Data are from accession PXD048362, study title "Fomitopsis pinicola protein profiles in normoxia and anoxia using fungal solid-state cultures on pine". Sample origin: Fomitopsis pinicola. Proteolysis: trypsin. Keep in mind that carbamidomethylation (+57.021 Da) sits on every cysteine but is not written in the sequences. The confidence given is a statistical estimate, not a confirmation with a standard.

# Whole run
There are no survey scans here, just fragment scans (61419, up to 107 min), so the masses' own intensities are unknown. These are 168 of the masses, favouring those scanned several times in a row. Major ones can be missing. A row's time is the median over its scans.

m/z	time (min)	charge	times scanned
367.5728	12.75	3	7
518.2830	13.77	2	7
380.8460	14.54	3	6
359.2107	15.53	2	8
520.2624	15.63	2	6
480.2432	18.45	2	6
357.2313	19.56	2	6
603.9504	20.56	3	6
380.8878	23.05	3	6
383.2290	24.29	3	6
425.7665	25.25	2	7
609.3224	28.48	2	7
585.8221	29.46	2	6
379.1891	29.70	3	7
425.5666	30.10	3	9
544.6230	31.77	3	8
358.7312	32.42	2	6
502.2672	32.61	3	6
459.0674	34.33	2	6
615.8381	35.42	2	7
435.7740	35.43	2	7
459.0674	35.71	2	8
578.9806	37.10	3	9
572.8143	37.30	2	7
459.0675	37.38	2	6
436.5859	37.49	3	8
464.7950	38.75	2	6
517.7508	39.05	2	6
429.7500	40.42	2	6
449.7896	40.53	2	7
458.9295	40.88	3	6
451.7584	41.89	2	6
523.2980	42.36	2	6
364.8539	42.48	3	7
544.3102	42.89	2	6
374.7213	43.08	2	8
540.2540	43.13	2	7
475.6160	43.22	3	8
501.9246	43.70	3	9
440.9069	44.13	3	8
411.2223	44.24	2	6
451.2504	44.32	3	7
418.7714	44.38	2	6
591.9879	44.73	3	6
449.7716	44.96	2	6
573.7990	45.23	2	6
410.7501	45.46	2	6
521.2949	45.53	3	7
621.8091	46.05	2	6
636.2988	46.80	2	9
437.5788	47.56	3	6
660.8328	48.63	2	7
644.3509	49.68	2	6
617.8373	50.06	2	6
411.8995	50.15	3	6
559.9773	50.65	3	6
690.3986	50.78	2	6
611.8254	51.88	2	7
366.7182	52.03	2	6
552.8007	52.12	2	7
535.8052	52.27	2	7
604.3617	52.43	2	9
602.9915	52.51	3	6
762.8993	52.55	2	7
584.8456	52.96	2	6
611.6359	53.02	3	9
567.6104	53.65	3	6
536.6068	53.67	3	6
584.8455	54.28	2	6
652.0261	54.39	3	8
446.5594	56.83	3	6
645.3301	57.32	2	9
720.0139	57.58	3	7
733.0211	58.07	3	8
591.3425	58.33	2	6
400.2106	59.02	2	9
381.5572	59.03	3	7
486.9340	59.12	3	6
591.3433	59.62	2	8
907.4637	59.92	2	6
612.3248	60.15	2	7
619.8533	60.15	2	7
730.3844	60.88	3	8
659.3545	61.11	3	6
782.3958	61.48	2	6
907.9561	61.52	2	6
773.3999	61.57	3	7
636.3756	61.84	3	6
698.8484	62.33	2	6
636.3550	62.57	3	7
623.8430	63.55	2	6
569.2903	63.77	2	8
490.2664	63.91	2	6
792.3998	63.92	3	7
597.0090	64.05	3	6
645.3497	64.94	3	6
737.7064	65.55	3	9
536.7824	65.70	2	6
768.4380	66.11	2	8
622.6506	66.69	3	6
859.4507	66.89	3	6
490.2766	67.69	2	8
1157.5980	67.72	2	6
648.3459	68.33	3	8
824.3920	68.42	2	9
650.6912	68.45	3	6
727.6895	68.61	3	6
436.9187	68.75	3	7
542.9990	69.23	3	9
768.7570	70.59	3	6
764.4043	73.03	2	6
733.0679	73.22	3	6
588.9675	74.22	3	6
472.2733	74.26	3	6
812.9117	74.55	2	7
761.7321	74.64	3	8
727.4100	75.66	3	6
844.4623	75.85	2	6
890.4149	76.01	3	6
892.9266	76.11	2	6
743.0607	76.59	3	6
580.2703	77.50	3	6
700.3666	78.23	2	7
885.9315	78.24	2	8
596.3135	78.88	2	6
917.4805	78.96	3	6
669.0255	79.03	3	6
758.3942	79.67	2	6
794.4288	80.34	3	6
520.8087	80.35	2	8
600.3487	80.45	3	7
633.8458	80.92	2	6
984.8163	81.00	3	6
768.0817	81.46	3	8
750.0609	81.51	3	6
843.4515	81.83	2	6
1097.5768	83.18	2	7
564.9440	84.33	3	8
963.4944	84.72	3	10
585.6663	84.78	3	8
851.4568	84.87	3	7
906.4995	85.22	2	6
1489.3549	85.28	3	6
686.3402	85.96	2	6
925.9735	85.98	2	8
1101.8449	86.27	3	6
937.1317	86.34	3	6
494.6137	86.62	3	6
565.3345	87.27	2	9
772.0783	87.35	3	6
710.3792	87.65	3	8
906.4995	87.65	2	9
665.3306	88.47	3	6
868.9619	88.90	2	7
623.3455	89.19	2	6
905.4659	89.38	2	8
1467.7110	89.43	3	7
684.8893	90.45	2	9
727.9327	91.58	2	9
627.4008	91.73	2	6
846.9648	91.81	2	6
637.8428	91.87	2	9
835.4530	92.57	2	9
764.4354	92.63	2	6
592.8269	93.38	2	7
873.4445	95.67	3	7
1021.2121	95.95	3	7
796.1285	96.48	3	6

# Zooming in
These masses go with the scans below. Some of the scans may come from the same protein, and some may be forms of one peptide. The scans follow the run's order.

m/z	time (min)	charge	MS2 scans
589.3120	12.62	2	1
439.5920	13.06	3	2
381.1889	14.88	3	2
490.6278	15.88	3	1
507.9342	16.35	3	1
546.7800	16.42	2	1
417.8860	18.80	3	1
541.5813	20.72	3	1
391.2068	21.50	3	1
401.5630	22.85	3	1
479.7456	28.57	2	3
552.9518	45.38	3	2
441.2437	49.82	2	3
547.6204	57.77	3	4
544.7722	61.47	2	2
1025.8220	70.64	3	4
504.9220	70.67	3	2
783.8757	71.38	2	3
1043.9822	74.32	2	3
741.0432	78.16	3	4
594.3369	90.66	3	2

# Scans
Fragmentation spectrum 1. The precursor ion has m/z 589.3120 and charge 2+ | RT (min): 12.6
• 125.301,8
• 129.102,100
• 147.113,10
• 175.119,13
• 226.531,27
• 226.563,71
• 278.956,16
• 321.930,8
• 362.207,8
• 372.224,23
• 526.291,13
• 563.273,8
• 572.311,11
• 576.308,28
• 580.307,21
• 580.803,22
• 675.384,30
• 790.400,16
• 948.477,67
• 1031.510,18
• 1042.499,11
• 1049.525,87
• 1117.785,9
Peak annotations: 175.119: y(1), 576.308: y(5), 675.384: y(6), 790.400: y(7), 948.477: y(9), 1049.525: y(10), 1031.510: y(10)-H2O, 580.307: precursor-H2O++, 580.803: precursor-NH3++
Best candidate: KTGTDVSSNLR 99%

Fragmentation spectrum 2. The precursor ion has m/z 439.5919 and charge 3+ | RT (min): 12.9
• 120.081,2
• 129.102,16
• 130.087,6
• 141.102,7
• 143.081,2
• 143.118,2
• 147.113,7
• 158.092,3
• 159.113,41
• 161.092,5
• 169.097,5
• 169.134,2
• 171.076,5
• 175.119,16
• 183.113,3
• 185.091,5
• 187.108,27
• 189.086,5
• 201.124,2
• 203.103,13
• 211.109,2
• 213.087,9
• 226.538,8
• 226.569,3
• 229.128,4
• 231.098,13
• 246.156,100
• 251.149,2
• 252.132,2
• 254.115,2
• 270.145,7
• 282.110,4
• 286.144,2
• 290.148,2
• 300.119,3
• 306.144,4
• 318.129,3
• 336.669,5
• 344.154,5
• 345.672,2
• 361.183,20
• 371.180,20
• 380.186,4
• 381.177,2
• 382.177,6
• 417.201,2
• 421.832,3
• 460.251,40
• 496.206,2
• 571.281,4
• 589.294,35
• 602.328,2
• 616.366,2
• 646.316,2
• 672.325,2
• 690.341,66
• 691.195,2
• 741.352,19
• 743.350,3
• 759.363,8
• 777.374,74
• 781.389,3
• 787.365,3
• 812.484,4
Peak annotations: 147.113: y(1), 616.366: y(5), 812.484: y(7), 602.328: b(5), 129.102: y(1)-H2O, 130.087: y(1)-NH3
Best candidate: KTM(+15.99)KPVEQVLK 90%
Likely interfering peptide: VSTEVDAR/2 at m/z 438.72, with 175.119: y(1), 187.108: b(2), 246.156: y(2), 361.183: y(3), 417.201: b(4), 460.251: y(4), 589.294: y(5), 690.341: y(6), 777.374: y(7)

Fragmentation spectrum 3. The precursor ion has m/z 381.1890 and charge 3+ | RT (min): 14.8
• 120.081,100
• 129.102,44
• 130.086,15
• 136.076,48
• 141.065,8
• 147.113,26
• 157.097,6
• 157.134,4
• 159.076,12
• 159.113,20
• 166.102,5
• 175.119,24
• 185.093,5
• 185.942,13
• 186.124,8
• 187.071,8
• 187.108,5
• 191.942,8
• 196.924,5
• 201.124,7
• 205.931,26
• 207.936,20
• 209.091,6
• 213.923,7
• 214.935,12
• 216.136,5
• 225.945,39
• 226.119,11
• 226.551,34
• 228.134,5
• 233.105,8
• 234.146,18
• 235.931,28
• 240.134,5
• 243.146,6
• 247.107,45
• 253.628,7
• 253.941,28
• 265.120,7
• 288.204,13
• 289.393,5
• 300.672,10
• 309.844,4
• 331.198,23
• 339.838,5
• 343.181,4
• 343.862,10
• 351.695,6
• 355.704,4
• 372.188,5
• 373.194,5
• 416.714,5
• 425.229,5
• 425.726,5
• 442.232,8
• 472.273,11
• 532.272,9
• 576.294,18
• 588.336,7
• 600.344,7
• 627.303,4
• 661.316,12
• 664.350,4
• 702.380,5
Peak annotations: 147.113: y(1), 234.146: y(2), 331.198: y(3), 166.102: y(3)++, 588.336: y(5), 702.380: y(6), 351.695: y(6)++, 425.229: y(7)++, 129.102: y(1)-H2O, 130.086: y(1)-NH3, 216.136: y(2)-H2O, 157.097: y(3)-H2O++, 442.232: y(4)-H2O, 343.181: y(6)-NH3++, 416.714: y(7)-NH3++, 265.120: a(2), 372.188: int NKE, 120.081: Imm-F, 136.076: Imm-Y
Best candidate: EYFNKEPSK 99%

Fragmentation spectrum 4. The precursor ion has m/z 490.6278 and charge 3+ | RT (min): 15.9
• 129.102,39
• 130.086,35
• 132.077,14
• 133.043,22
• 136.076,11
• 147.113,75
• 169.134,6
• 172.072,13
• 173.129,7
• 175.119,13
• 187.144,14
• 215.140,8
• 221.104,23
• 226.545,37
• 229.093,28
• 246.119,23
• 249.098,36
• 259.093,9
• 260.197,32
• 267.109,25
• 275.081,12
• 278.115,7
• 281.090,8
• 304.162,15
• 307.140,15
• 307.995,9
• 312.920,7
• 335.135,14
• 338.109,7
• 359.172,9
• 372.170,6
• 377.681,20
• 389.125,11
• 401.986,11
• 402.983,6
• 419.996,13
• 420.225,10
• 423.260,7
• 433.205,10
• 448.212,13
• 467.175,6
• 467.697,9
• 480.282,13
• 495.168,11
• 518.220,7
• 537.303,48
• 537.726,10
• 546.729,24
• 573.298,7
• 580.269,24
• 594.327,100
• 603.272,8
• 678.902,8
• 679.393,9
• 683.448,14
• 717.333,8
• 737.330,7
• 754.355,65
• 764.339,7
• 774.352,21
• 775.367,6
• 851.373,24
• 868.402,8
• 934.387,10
Peak annotations: 147.113: y(1), 683.448: y(6), 678.902: y(12)++, 215.140: b(2), 129.102: y(1)-H2O, 130.086: y(1)-NH3, 187.144: a(2)
Best candidate: ITSKNDKPVIQVK 90%
Likely interfering peptide: EHLGTCGHFEER/3 at m/z 491.22, with 175.119: y(1), 267.109: b(2), 304.162: y(2), 433.205: y(3), 580.269: y(4), 717.333: y(5), 774.352: y(6), 934.387: y(7)

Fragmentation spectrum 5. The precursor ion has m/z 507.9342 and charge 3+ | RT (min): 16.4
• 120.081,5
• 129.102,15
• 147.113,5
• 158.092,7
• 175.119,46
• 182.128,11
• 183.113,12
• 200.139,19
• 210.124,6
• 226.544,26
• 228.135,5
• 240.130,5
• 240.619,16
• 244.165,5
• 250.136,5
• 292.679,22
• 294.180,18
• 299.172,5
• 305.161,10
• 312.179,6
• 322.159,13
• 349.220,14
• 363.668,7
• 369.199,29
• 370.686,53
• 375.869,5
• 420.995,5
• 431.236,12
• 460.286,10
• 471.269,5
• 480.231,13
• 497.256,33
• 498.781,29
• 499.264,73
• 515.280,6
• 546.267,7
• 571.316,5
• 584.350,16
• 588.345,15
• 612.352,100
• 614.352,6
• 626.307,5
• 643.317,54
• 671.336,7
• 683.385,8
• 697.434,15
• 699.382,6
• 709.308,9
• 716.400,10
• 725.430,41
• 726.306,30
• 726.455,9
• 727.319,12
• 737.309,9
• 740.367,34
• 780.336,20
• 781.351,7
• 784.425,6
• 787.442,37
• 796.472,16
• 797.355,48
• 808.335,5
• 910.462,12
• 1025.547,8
Peak annotations: 175.119: y(1), 312.179: y(2), 369.199: y(3), 497.256: y(4), 363.668: y(6)++, 797.355: y(7), 910.462: y(8), 499.264: b(5), 250.136: b(5)++, 612.352: b(6), 725.430: b(7), 796.472: b(8), 1025.547: b(10), 158.092: y(1)-NH3, 480.231: y(4)-NH3, 240.619: y(4)-NH3++, 709.308: y(6)-NH3, 780.336: y(7)-NH3, 471.269: a(5), 584.350: a(6), 697.434: a(7)
Best candidate: GGRVEIIANDQGHR 99%
Likely interfering peptide: QVAQQTALR/2 at m/z 507.79, with 228.135: b(2), 299.172: b(3), 460.286: y(4), 588.345: y(5), 787.442: y(7)

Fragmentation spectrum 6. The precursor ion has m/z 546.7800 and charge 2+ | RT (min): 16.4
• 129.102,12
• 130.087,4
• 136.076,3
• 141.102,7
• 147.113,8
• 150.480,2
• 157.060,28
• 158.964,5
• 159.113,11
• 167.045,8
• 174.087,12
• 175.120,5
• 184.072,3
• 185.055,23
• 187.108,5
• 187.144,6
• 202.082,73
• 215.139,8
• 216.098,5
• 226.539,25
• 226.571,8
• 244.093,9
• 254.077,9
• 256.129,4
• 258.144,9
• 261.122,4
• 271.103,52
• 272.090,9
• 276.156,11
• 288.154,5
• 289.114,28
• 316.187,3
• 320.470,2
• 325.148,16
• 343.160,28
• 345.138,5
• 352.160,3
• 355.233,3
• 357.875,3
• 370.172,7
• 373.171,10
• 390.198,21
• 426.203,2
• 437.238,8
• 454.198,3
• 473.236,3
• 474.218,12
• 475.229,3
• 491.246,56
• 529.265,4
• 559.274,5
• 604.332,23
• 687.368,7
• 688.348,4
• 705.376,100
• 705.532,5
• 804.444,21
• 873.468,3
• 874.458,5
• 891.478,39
Peak annotations: 147.113: y(1), 276.156: y(2), 390.198: y(3), 491.246: y(4), 604.332: y(5), 705.376: y(6), 804.444: y(7), 891.478: y(8), 202.082: b(2), 289.114: b(3), 129.102: y(1)-H2O, 130.087: y(1)-NH3, 258.144: y(2)-H2O, 373.171: y(3)-NH3, 473.236: y(4)-H2O, 474.218: y(4)-NH3, 687.368: y(6)-H2O, 688.348: y(6)-NH3, 873.468: y(8)-H2O, 874.458: y(8)-NH3, 437.238: y(8)-H2O++, 184.072: b(2)-H2O, 185.055: b(2)-NH3, 271.103: b(3)-H2O, 272.090: b(3)-NH3, 370.172: b(4)-H2O, 174.087: a(2), 261.122: a(3), 159.113: int SV-CO, 187.108: int SV, 187.144: int TI-CO, 215.139: int TI, 216.098: int TN, 244.093: int NE, 288.154: int SVT, 316.187: int TIT, 345.138: int TNE
Best candidate: SNSVTITNEK 99%

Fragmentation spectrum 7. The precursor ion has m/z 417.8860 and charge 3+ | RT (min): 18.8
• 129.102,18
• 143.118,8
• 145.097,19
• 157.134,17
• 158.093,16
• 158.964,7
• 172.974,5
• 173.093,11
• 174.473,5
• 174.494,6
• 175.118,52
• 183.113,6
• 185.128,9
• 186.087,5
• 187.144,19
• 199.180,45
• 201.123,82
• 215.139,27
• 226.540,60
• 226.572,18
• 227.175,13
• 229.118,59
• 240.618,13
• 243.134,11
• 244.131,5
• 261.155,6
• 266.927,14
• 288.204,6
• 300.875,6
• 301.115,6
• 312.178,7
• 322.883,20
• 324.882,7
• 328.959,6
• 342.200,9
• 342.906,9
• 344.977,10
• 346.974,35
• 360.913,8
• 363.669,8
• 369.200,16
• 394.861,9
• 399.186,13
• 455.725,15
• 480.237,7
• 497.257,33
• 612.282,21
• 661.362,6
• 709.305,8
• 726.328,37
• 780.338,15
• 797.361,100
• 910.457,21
Against scan 5, this peptide measures about 270.14 Da lighter. Shared peaks include that scan's y(1), y(2), y(3), y(4), y(6)++, y(7) and y(8). Shifted by that mass: scan 5's b(5) to 229.118 (b(2) here), b(6) to 342.200 (b(3) here).
Peak annotations: 175.118: y(1), 312.178: y(2), 369.200: y(3), 497.257: y(4), 612.282: y(5), 726.328: y(6), 363.669: y(6)++, 797.361: y(7), 399.186: y(7)++, 910.457: y(8), 455.725: y(8)++, 229.118: b(2), 342.200: b(3), 158.093: y(1)-NH3, 480.237: y(4)-NH3, 240.618: y(4)-NH3++, 709.305: y(6)-NH3, 780.338: y(7)-NH3, 201.123: a(2), 157.134: int IA-CO, 185.128: int IA, 186.087: int AN, 199.180: int II-CO, 215.139: int EI-CO, 227.175: int II, 243.134: int EI, 301.115: int AND
Best candidate: VEIIANDQGHR 99%

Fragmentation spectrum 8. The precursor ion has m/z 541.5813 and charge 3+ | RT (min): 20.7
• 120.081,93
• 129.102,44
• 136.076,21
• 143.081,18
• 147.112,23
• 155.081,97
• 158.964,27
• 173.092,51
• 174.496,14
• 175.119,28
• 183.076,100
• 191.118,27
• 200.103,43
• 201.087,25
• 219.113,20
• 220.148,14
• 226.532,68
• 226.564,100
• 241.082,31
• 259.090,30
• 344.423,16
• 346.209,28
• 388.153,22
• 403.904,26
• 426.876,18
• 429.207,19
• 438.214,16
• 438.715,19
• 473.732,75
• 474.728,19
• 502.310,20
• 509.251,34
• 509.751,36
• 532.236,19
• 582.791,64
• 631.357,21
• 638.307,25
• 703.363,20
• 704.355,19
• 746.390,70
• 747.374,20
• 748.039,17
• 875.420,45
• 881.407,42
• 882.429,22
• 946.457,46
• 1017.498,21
Peak annotations: 147.112: y(1), 502.310: y(4), 631.357: y(5), 875.420: y(7), 438.214: y(7)++, 946.457: y(8), 473.732: y(8)++, 1017.498: y(9), 509.251: y(9)++, 582.791: y(10)++, 201.087: b(2), 129.102: y(1)-H2O, 429.207: y(7)-H2O++, 638.307: y(11)-H2O++, 183.076: b(2)-H2O, 173.092: a(2), 143.081: int AA, 191.118: int FA-CO, 200.103: int AQ, 219.113: int FA, 241.082: int EE-H2O, 259.090: int EE, 120.081: Imm-F, 509.751: y(9)++ M+1
Best candidate: EAEEFAAEDEAQRK 99%

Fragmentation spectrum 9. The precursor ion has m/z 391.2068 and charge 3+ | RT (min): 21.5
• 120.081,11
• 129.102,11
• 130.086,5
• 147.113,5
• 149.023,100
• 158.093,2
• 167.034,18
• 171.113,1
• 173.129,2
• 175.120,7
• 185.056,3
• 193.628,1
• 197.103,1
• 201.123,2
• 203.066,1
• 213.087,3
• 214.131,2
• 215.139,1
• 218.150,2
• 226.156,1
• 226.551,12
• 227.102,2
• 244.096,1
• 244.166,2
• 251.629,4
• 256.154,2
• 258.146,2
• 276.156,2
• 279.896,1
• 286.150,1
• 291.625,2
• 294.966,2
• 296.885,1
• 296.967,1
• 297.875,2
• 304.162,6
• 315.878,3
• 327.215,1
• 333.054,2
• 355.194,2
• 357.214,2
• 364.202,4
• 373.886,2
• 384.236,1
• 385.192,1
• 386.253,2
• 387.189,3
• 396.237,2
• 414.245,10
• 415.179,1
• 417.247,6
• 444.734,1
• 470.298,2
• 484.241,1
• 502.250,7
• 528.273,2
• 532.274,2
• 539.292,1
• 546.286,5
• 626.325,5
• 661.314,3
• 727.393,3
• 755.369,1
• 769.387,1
Peak annotations: 175.120: y(1), 304.162: y(2), 417.247: y(3), 546.286: y(4), 661.314: y(5), 214.131: b(2), 327.215: b(3), 414.245: b(4), 256.154: b(5)++, 626.325: b(6), 755.369: b(7), 158.093: y(1)-NH3, 286.150: y(2)-H2O, 528.273: y(4)-H2O, 197.103: b(2)-NH3, 396.237: b(4)-H2O, 386.253: a(4)
Best candidate: GRLSPDEIER 99%

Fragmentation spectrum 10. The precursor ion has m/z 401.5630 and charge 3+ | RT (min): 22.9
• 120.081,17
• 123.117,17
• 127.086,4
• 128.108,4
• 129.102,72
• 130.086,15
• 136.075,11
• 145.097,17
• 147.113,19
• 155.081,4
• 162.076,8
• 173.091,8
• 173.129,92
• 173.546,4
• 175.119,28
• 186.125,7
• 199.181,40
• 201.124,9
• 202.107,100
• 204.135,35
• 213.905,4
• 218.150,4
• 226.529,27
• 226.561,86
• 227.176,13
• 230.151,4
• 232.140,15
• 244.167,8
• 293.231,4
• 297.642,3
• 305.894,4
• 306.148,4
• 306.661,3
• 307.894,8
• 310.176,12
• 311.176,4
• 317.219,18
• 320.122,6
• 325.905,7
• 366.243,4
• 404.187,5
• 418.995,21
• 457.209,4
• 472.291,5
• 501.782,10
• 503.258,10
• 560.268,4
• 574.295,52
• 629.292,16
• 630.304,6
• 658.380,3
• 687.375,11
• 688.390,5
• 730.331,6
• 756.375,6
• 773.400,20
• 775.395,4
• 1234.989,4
Peak annotations: 147.113: y(1), 204.135: y(2), 317.219: y(3), 501.782: y(9)++, 201.124: b(2), 129.102: y(1)-H2O, 130.086: y(1)-NH3, 186.125: y(2)-H2O, 173.129: a(2)
Best candidate: SLTKDNNLLGK 99%

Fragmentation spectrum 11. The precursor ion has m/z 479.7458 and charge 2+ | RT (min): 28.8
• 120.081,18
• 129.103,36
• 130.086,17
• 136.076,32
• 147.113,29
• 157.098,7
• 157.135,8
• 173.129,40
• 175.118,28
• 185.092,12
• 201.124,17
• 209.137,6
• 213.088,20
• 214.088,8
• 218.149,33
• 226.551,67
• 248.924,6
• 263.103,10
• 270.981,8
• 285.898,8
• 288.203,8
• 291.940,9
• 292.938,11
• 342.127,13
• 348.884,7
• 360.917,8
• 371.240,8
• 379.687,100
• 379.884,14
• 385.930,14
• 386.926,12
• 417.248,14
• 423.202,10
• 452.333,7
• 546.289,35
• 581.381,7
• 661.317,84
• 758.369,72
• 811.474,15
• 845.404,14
Relative to scan 9, the neutral mass is about 213.12 Da lighter. Recurring here: that scan's y(1), y(3), y(4) and y(5). Shifted by that mass: scan 9's b(4) to 201.124 (b(2) here).
Peak annotations: 175.118: y(1), 417.248: y(3), 546.289: y(4), 661.317: y(5), 758.369: y(6), 379.687: y(6)++, 845.404: y(7), 423.202: y(7)++, 201.124: b(2), 173.129: a(2), 157.098: int SP-CO, 185.092: int SP, 213.088: int PD, 342.127: int PDE
Best candidate: LSPDEIER 99%

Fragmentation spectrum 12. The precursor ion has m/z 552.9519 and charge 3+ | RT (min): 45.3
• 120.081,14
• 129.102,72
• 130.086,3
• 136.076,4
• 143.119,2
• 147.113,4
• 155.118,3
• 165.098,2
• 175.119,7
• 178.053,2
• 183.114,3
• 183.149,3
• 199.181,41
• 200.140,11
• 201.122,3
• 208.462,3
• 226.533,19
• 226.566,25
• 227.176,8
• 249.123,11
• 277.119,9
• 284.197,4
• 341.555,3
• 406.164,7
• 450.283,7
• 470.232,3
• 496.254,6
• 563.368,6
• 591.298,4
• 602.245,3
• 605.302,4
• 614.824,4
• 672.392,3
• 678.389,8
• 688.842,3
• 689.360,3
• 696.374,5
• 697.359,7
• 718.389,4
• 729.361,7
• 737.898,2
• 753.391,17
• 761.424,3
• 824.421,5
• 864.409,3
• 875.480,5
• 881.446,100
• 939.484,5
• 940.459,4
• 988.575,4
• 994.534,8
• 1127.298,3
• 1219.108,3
Peak annotations: 147.113: y(1), 450.283: y(3), 563.368: y(4), 678.389: y(5), 939.484: y(7), 470.232: y(7)++, 591.298: y(9)++, 729.361: y(11)++, 200.140: b(2), 605.302: b(5), 718.389: b(6), 129.102: y(1)-H2O, 130.086: y(1)-NH3, 875.480: y(7)-CH4SO, 697.359: y(11)-CH4SO++, 183.114: b(2)-NH3, 120.081: Imm-F
Best candidate: AKFEELNM(+15.99)DLFRK 99%

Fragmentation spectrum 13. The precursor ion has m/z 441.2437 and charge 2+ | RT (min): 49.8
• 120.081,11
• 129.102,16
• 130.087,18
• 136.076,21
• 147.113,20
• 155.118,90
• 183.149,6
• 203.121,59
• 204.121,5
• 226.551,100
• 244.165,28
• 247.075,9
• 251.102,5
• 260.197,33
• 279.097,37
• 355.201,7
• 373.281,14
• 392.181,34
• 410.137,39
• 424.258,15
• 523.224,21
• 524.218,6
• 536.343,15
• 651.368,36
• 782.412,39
Peak annotations: 147.113: y(1), 260.197: y(2), 373.281: y(3), 536.343: y(4), 651.368: y(5), 782.412: y(6), 129.102: y(1)-H2O, 130.087: y(1)-NH3, 203.121: a(2), 392.181: int DYL, 410.137: int MDY, 523.224: int MDYL, 136.076: Imm-Y
Best candidate: VMDYLIK 99%

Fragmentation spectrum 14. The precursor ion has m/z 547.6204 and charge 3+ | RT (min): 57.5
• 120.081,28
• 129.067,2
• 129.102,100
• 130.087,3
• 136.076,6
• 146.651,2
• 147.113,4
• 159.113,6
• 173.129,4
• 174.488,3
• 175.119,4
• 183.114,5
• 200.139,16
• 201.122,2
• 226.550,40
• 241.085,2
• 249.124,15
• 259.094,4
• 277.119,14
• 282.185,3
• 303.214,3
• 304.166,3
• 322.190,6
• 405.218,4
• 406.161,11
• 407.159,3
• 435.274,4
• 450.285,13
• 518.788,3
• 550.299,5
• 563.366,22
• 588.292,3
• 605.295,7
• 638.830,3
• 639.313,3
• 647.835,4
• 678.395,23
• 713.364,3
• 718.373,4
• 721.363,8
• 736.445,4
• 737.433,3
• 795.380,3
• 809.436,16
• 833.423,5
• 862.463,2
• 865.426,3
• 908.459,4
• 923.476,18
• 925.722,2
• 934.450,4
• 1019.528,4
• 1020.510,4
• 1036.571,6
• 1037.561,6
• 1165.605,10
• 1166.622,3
Against scan 12, the neutral mass is about 15.99 Da lighter. Recurring here: scan 12's b(2), b(5), b(6), y(1), y(3), y(4) and y(5). Shifted by that mass, divided by the ion's charge: scan 12's y(7) to 923.476, y(11)++ to 721.363.
Peak annotations: 147.113: y(1), 303.214: y(2), 450.285: y(3), 563.366: y(4), 282.185: y(4)++, 678.395: y(5), 809.436: y(6), 405.218: y(6)++, 923.476: y(7), 1036.571: y(8), 518.788: y(8)++, 1165.605: y(9), 647.835: y(10)++, 721.363: y(11)++, 200.139: b(2), 605.295: b(5), 718.373: b(6), 129.102: y(1)-H2O, 130.087: y(1)-NH3, 1019.528: y(8)-NH3, 638.830: y(10)-H2O++, 639.313: y(10)-NH3++, 183.114: b(2)-NH3, 249.124: int FE-CO, 259.094: int EE, 277.119: int FE, 406.161: int FEE, 120.081: Imm-F
Best candidate: AKFEELNMDLFRK 99%

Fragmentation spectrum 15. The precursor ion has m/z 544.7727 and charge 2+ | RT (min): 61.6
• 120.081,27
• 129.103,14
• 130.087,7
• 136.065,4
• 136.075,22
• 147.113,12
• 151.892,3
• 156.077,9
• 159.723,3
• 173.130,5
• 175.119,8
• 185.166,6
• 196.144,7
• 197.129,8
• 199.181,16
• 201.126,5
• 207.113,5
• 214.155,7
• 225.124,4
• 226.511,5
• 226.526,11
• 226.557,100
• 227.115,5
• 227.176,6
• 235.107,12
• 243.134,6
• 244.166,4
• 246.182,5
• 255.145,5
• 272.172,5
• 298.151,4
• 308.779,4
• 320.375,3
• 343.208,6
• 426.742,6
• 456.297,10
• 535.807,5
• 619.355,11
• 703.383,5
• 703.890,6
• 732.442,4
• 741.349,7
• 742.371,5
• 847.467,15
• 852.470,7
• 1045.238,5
Peak annotations: none
Best candidate: no confident match

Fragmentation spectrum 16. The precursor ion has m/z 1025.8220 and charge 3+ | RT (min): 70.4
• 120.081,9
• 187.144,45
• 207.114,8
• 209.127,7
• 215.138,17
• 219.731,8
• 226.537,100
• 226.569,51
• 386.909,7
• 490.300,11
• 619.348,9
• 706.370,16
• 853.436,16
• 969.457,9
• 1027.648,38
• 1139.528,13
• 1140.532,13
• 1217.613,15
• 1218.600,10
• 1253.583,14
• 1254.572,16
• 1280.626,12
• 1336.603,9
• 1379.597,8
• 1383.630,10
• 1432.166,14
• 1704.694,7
Peak annotations: 490.300: y(4), 619.348: y(5), 706.370: y(6), 853.436: y(7), 1139.528: y(10), 1253.583: y(11), 215.138: b(2), 1217.613: b(11), 187.144: a(2), 120.081: Imm-F, 1140.532: y(10) M+1
Best candidate: TLSSQQSTRVEIESFENGNDFSETLTR 90%

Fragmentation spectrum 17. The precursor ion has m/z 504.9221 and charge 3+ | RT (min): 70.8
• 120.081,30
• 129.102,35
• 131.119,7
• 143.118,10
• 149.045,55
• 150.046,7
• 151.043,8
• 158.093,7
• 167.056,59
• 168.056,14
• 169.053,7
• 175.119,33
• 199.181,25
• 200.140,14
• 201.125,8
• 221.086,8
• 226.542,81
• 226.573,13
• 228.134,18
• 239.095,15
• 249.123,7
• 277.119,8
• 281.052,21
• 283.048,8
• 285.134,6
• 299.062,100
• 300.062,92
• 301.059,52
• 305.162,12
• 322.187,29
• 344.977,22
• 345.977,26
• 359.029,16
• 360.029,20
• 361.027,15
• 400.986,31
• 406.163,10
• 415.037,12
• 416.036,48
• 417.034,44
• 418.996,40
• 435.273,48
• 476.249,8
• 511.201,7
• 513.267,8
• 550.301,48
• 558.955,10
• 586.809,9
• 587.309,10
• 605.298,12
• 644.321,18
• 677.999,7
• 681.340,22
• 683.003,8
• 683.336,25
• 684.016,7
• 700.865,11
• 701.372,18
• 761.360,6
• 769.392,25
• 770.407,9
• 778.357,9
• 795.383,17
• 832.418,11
Compared with scan 14, this peptide measures about 128.09 Da lighter. Recurring here: that scan's b(2) and b(5). Moved by the same mass: that scan's y(2) to 175.119 (y(1) here), y(3) to 322.187 (y(2) here), y(4) to 435.273 (y(3) here), y(5) to 550.301 (y(4) here), y(6) to 681.340 (y(5) here).
Peak annotations: 175.119: y(1), 322.187: y(2), 435.273: y(3), 550.301: y(4), 681.340: y(5), 795.383: y(6), 200.140: b(2), 476.249: b(4), 605.298: b(5), 832.418: b(7), 158.093: y(1)-NH3, 305.162: y(2)-NH3, 778.357: y(6)-NH3, 406.163: int FEE, 120.081: Imm-F
Best candidate: AKFEELNMDLFR 99%

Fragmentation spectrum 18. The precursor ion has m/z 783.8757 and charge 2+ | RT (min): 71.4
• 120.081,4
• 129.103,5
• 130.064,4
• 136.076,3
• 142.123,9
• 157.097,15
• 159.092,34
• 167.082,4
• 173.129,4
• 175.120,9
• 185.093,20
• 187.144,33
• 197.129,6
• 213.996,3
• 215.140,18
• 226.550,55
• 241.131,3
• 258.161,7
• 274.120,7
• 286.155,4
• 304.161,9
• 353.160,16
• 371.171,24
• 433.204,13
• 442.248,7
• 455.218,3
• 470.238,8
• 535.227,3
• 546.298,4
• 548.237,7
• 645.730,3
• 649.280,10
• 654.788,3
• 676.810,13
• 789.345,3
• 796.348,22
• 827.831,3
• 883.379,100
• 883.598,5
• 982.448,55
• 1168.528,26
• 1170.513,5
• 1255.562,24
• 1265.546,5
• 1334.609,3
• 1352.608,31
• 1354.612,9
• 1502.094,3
Peak annotations: 175.120: y(1), 304.161: y(2), 433.204: y(3), 548.237: y(4), 649.280: y(5), 796.348: y(6), 883.379: y(7), 982.448: y(8), 1168.528: y(9), 1255.562: y(10), 1352.608: y(11), 676.810: y(11)++, 215.140: b(2), 286.155: y(2)-H2O, 1334.609: y(11)-H2O, 197.129: b(2)-H2O, 187.144: a(2), 157.097: int PS-CO, 167.082: int PS-H2O, 185.093: int PS, 274.120: int SW, 353.160: int PSW-H2O, 371.171: int PSW, 470.238: int PSWV, 120.081: Imm-F, 159.092: Imm-W
Best candidate: ITPSWVSFTDEER 99%

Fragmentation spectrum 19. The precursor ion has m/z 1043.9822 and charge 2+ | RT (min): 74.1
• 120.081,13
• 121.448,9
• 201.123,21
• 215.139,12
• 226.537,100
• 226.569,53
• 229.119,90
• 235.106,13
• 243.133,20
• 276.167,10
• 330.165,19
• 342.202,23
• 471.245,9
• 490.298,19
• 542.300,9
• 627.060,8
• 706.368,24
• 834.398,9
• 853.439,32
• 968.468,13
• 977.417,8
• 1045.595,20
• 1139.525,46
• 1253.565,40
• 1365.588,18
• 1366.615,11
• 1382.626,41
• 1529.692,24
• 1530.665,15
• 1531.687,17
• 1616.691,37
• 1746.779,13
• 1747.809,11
Relative to scan 16, the neutral mass is about 988.49 Da lighter. The peaks in common include that scan's y(4), y(6), y(7), y(10) and y(11). Moved by the same mass: that scan's b(11) to 229.119 (b(2) here).
Peak annotations: 276.167: y(2), 490.298: y(4), 706.368: y(6), 853.439: y(7), 968.468: y(8), 1139.525: y(10), 1253.565: y(11), 1382.626: y(12), 1529.692: y(13), 1616.691: y(14), 229.119: b(2), 342.202: b(3), 471.245: b(4), 834.398: b(7), 1365.588: y(12)-NH3, 201.123: a(2), 215.139: int TL, 235.106: int SF, 243.133: int EI, 330.165: int IES, 120.081: Imm-F
Best candidate: VEIESFENGNDFSETLTR 99%

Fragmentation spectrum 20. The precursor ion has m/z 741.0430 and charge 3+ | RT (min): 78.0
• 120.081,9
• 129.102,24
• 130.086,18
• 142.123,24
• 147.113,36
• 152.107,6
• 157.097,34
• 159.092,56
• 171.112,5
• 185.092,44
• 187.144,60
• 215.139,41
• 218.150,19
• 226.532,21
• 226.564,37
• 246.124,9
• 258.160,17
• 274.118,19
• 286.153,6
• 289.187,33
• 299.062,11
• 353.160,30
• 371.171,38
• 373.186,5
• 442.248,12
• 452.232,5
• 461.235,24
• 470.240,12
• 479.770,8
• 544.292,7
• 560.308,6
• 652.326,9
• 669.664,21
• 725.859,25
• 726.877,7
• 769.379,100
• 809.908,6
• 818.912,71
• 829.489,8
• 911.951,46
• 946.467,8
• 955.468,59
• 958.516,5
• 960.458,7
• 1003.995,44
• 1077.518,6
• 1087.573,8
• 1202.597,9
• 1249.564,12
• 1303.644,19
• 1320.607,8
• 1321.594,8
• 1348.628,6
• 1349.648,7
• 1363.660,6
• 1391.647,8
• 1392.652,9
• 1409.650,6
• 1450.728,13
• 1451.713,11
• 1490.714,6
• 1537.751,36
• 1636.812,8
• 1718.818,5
Against scan 18, this peptide measures about 654.37 Da heavier. Shared peaks include that scan's b(2). Moved by the same mass: that scan's y(1) to 829.489 (y(8) here), y(3) to 1087.573 (y(10) here), y(4) to 1202.597 (y(11) here), y(5) to 1303.644 (y(12) here), y(6) to 1450.728 (y(13) here).
Peak annotations: 147.113: y(1), 218.150: y(2), 289.187: y(3), 461.235: y(5), 560.308: y(6), 829.489: y(8), 479.770: y(9)++, 1087.573: y(10), 544.292: y(10)++, 1202.597: y(11), 1303.644: y(12), 652.326: y(12)++, 1450.728: y(13), 725.859: y(13)++, 1537.751: y(14), 769.379: y(14)++, 1636.812: y(15), 818.912: y(15)++, 911.951: y(16)++, 955.468: y(17)++, 1003.995: y(18)++, 669.664: y(18)+++, 215.139: b(2), 129.102: y(1)-H2O, 130.086: y(1)-NH3, 809.908: y(15)-H2O++, 946.467: y(17)-H2O++, 187.144: a(2), 157.097: int VG, 185.092: int PS, 246.124: int SW-CO, 258.160: int WV-CO, 274.118: int SW, 286.153: int WV, 353.160: int PSW-H2O, 371.171: int PSW, 373.186: int SWV, 470.240: int PSWV, 120.081: Imm-F, 159.092: Imm-W
Best candidate: ITPSWVSFTDEERLVGDAAK 99%

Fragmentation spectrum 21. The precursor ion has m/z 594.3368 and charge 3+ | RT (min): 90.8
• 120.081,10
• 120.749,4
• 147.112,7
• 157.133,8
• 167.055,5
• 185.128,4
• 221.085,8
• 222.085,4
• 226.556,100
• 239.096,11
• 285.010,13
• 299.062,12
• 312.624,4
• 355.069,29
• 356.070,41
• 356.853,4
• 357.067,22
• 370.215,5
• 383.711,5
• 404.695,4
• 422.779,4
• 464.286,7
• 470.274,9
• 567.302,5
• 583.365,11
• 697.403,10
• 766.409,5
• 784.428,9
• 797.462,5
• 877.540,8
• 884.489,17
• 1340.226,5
Peak annotations: 147.112: y(1), 464.286: y(4), 797.462: y(7), 884.489: y(8), 470.274: b(4), 583.365: b(5), 697.403: b(6), 784.428: b(7), 766.409: b(7)-H2O, 383.711: b(7)-H2O++, 120.081: Imm-F
Best candidate: RIEALNSLSSFVFGLK 99%

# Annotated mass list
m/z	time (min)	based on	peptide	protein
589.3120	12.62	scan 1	KTGTDVSSNLR	non-chaperonin molecular chaperone ATPase (S8DPM8)
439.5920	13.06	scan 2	KTM(+15.99)KPVEQVLK	non-chaperonin molecular chaperone ATPase (S8DPM8)
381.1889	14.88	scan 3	EYFNKEPSK	non-chaperonin molecular chaperone ATPase (S8DPM8)
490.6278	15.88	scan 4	ITSKNDKPVIQVK	non-chaperonin molecular chaperone ATPase (S8DPM8)
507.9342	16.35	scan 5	GGRVEIIANDQGHR	non-chaperonin molecular chaperone ATPase (S8DPM8)
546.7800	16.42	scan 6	SNSVTITNEK	non-chaperonin molecular chaperone ATPase (S8DPM8)
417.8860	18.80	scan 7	VEIIANDQGHR	non-chaperonin molecular chaperone ATPase (S8DPM8)
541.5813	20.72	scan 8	EAEEFAAEDEAQRK	non-chaperonin molecular chaperone ATPase (S8DPM8)
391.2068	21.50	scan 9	GRLSPDEIER	non-chaperonin molecular chaperone ATPase (S8DPM8)
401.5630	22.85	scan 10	SLTKDNNLLGK	non-chaperonin molecular chaperone ATPase (S8DPM8)
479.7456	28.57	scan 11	LSPDEIER	non-chaperonin molecular chaperone ATPase (S8DPM8)
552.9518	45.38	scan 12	AKFEELNM(+15.99)DLFRK	non-chaperonin molecular chaperone ATPase (S8DPM8)
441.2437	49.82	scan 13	VMDYLIK	non-chaperonin molecular chaperone ATPase (S8DPM8)
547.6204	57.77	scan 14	AKFEELNMDLFRK	non-chaperonin molecular chaperone ATPase (S8DPM8)
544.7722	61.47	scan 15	unassigned	-
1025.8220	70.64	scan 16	TLSSQQSTRVEIESFENGNDFSETLTR	non-chaperonin molecular chaperone ATPase (S8DPM8)
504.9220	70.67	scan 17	AKFEELNMDLFR	non-chaperonin molecular chaperone ATPase (S8DPM8)
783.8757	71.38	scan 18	ITPSWVSFTDEER	non-chaperonin molecular chaperone ATPase (S8DPM8)
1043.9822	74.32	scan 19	VEIESFENGNDFSETLTR	non-chaperonin molecular chaperone ATPase (S8DPM8)
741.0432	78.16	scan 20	ITPSWVSFTDEERLVGDAAK	non-chaperonin molecular chaperone ATPase (S8DPM8)
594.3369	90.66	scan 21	RIEALNSLSSFVFGLK	non-chaperonin molecular chaperone ATPase (S8DPM8)

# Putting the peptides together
- Scans 1, 2, 3, 4, 5, 6, 7, 8, 9, 10, 11, 12, 13, 14, 16, 17, 18, 19, 20 and 21: 19 peptides of non-chaperonin molecular chaperone ATPase (FOMPIDRAFT_1054958, S8DPM8, Fomitopsis schrenkii). These scans cover residues 67-100, 138-150, 260-266, 271-281, 296-345, 375-383, 468-478, 518-537 and 541-570 of its 655 residues.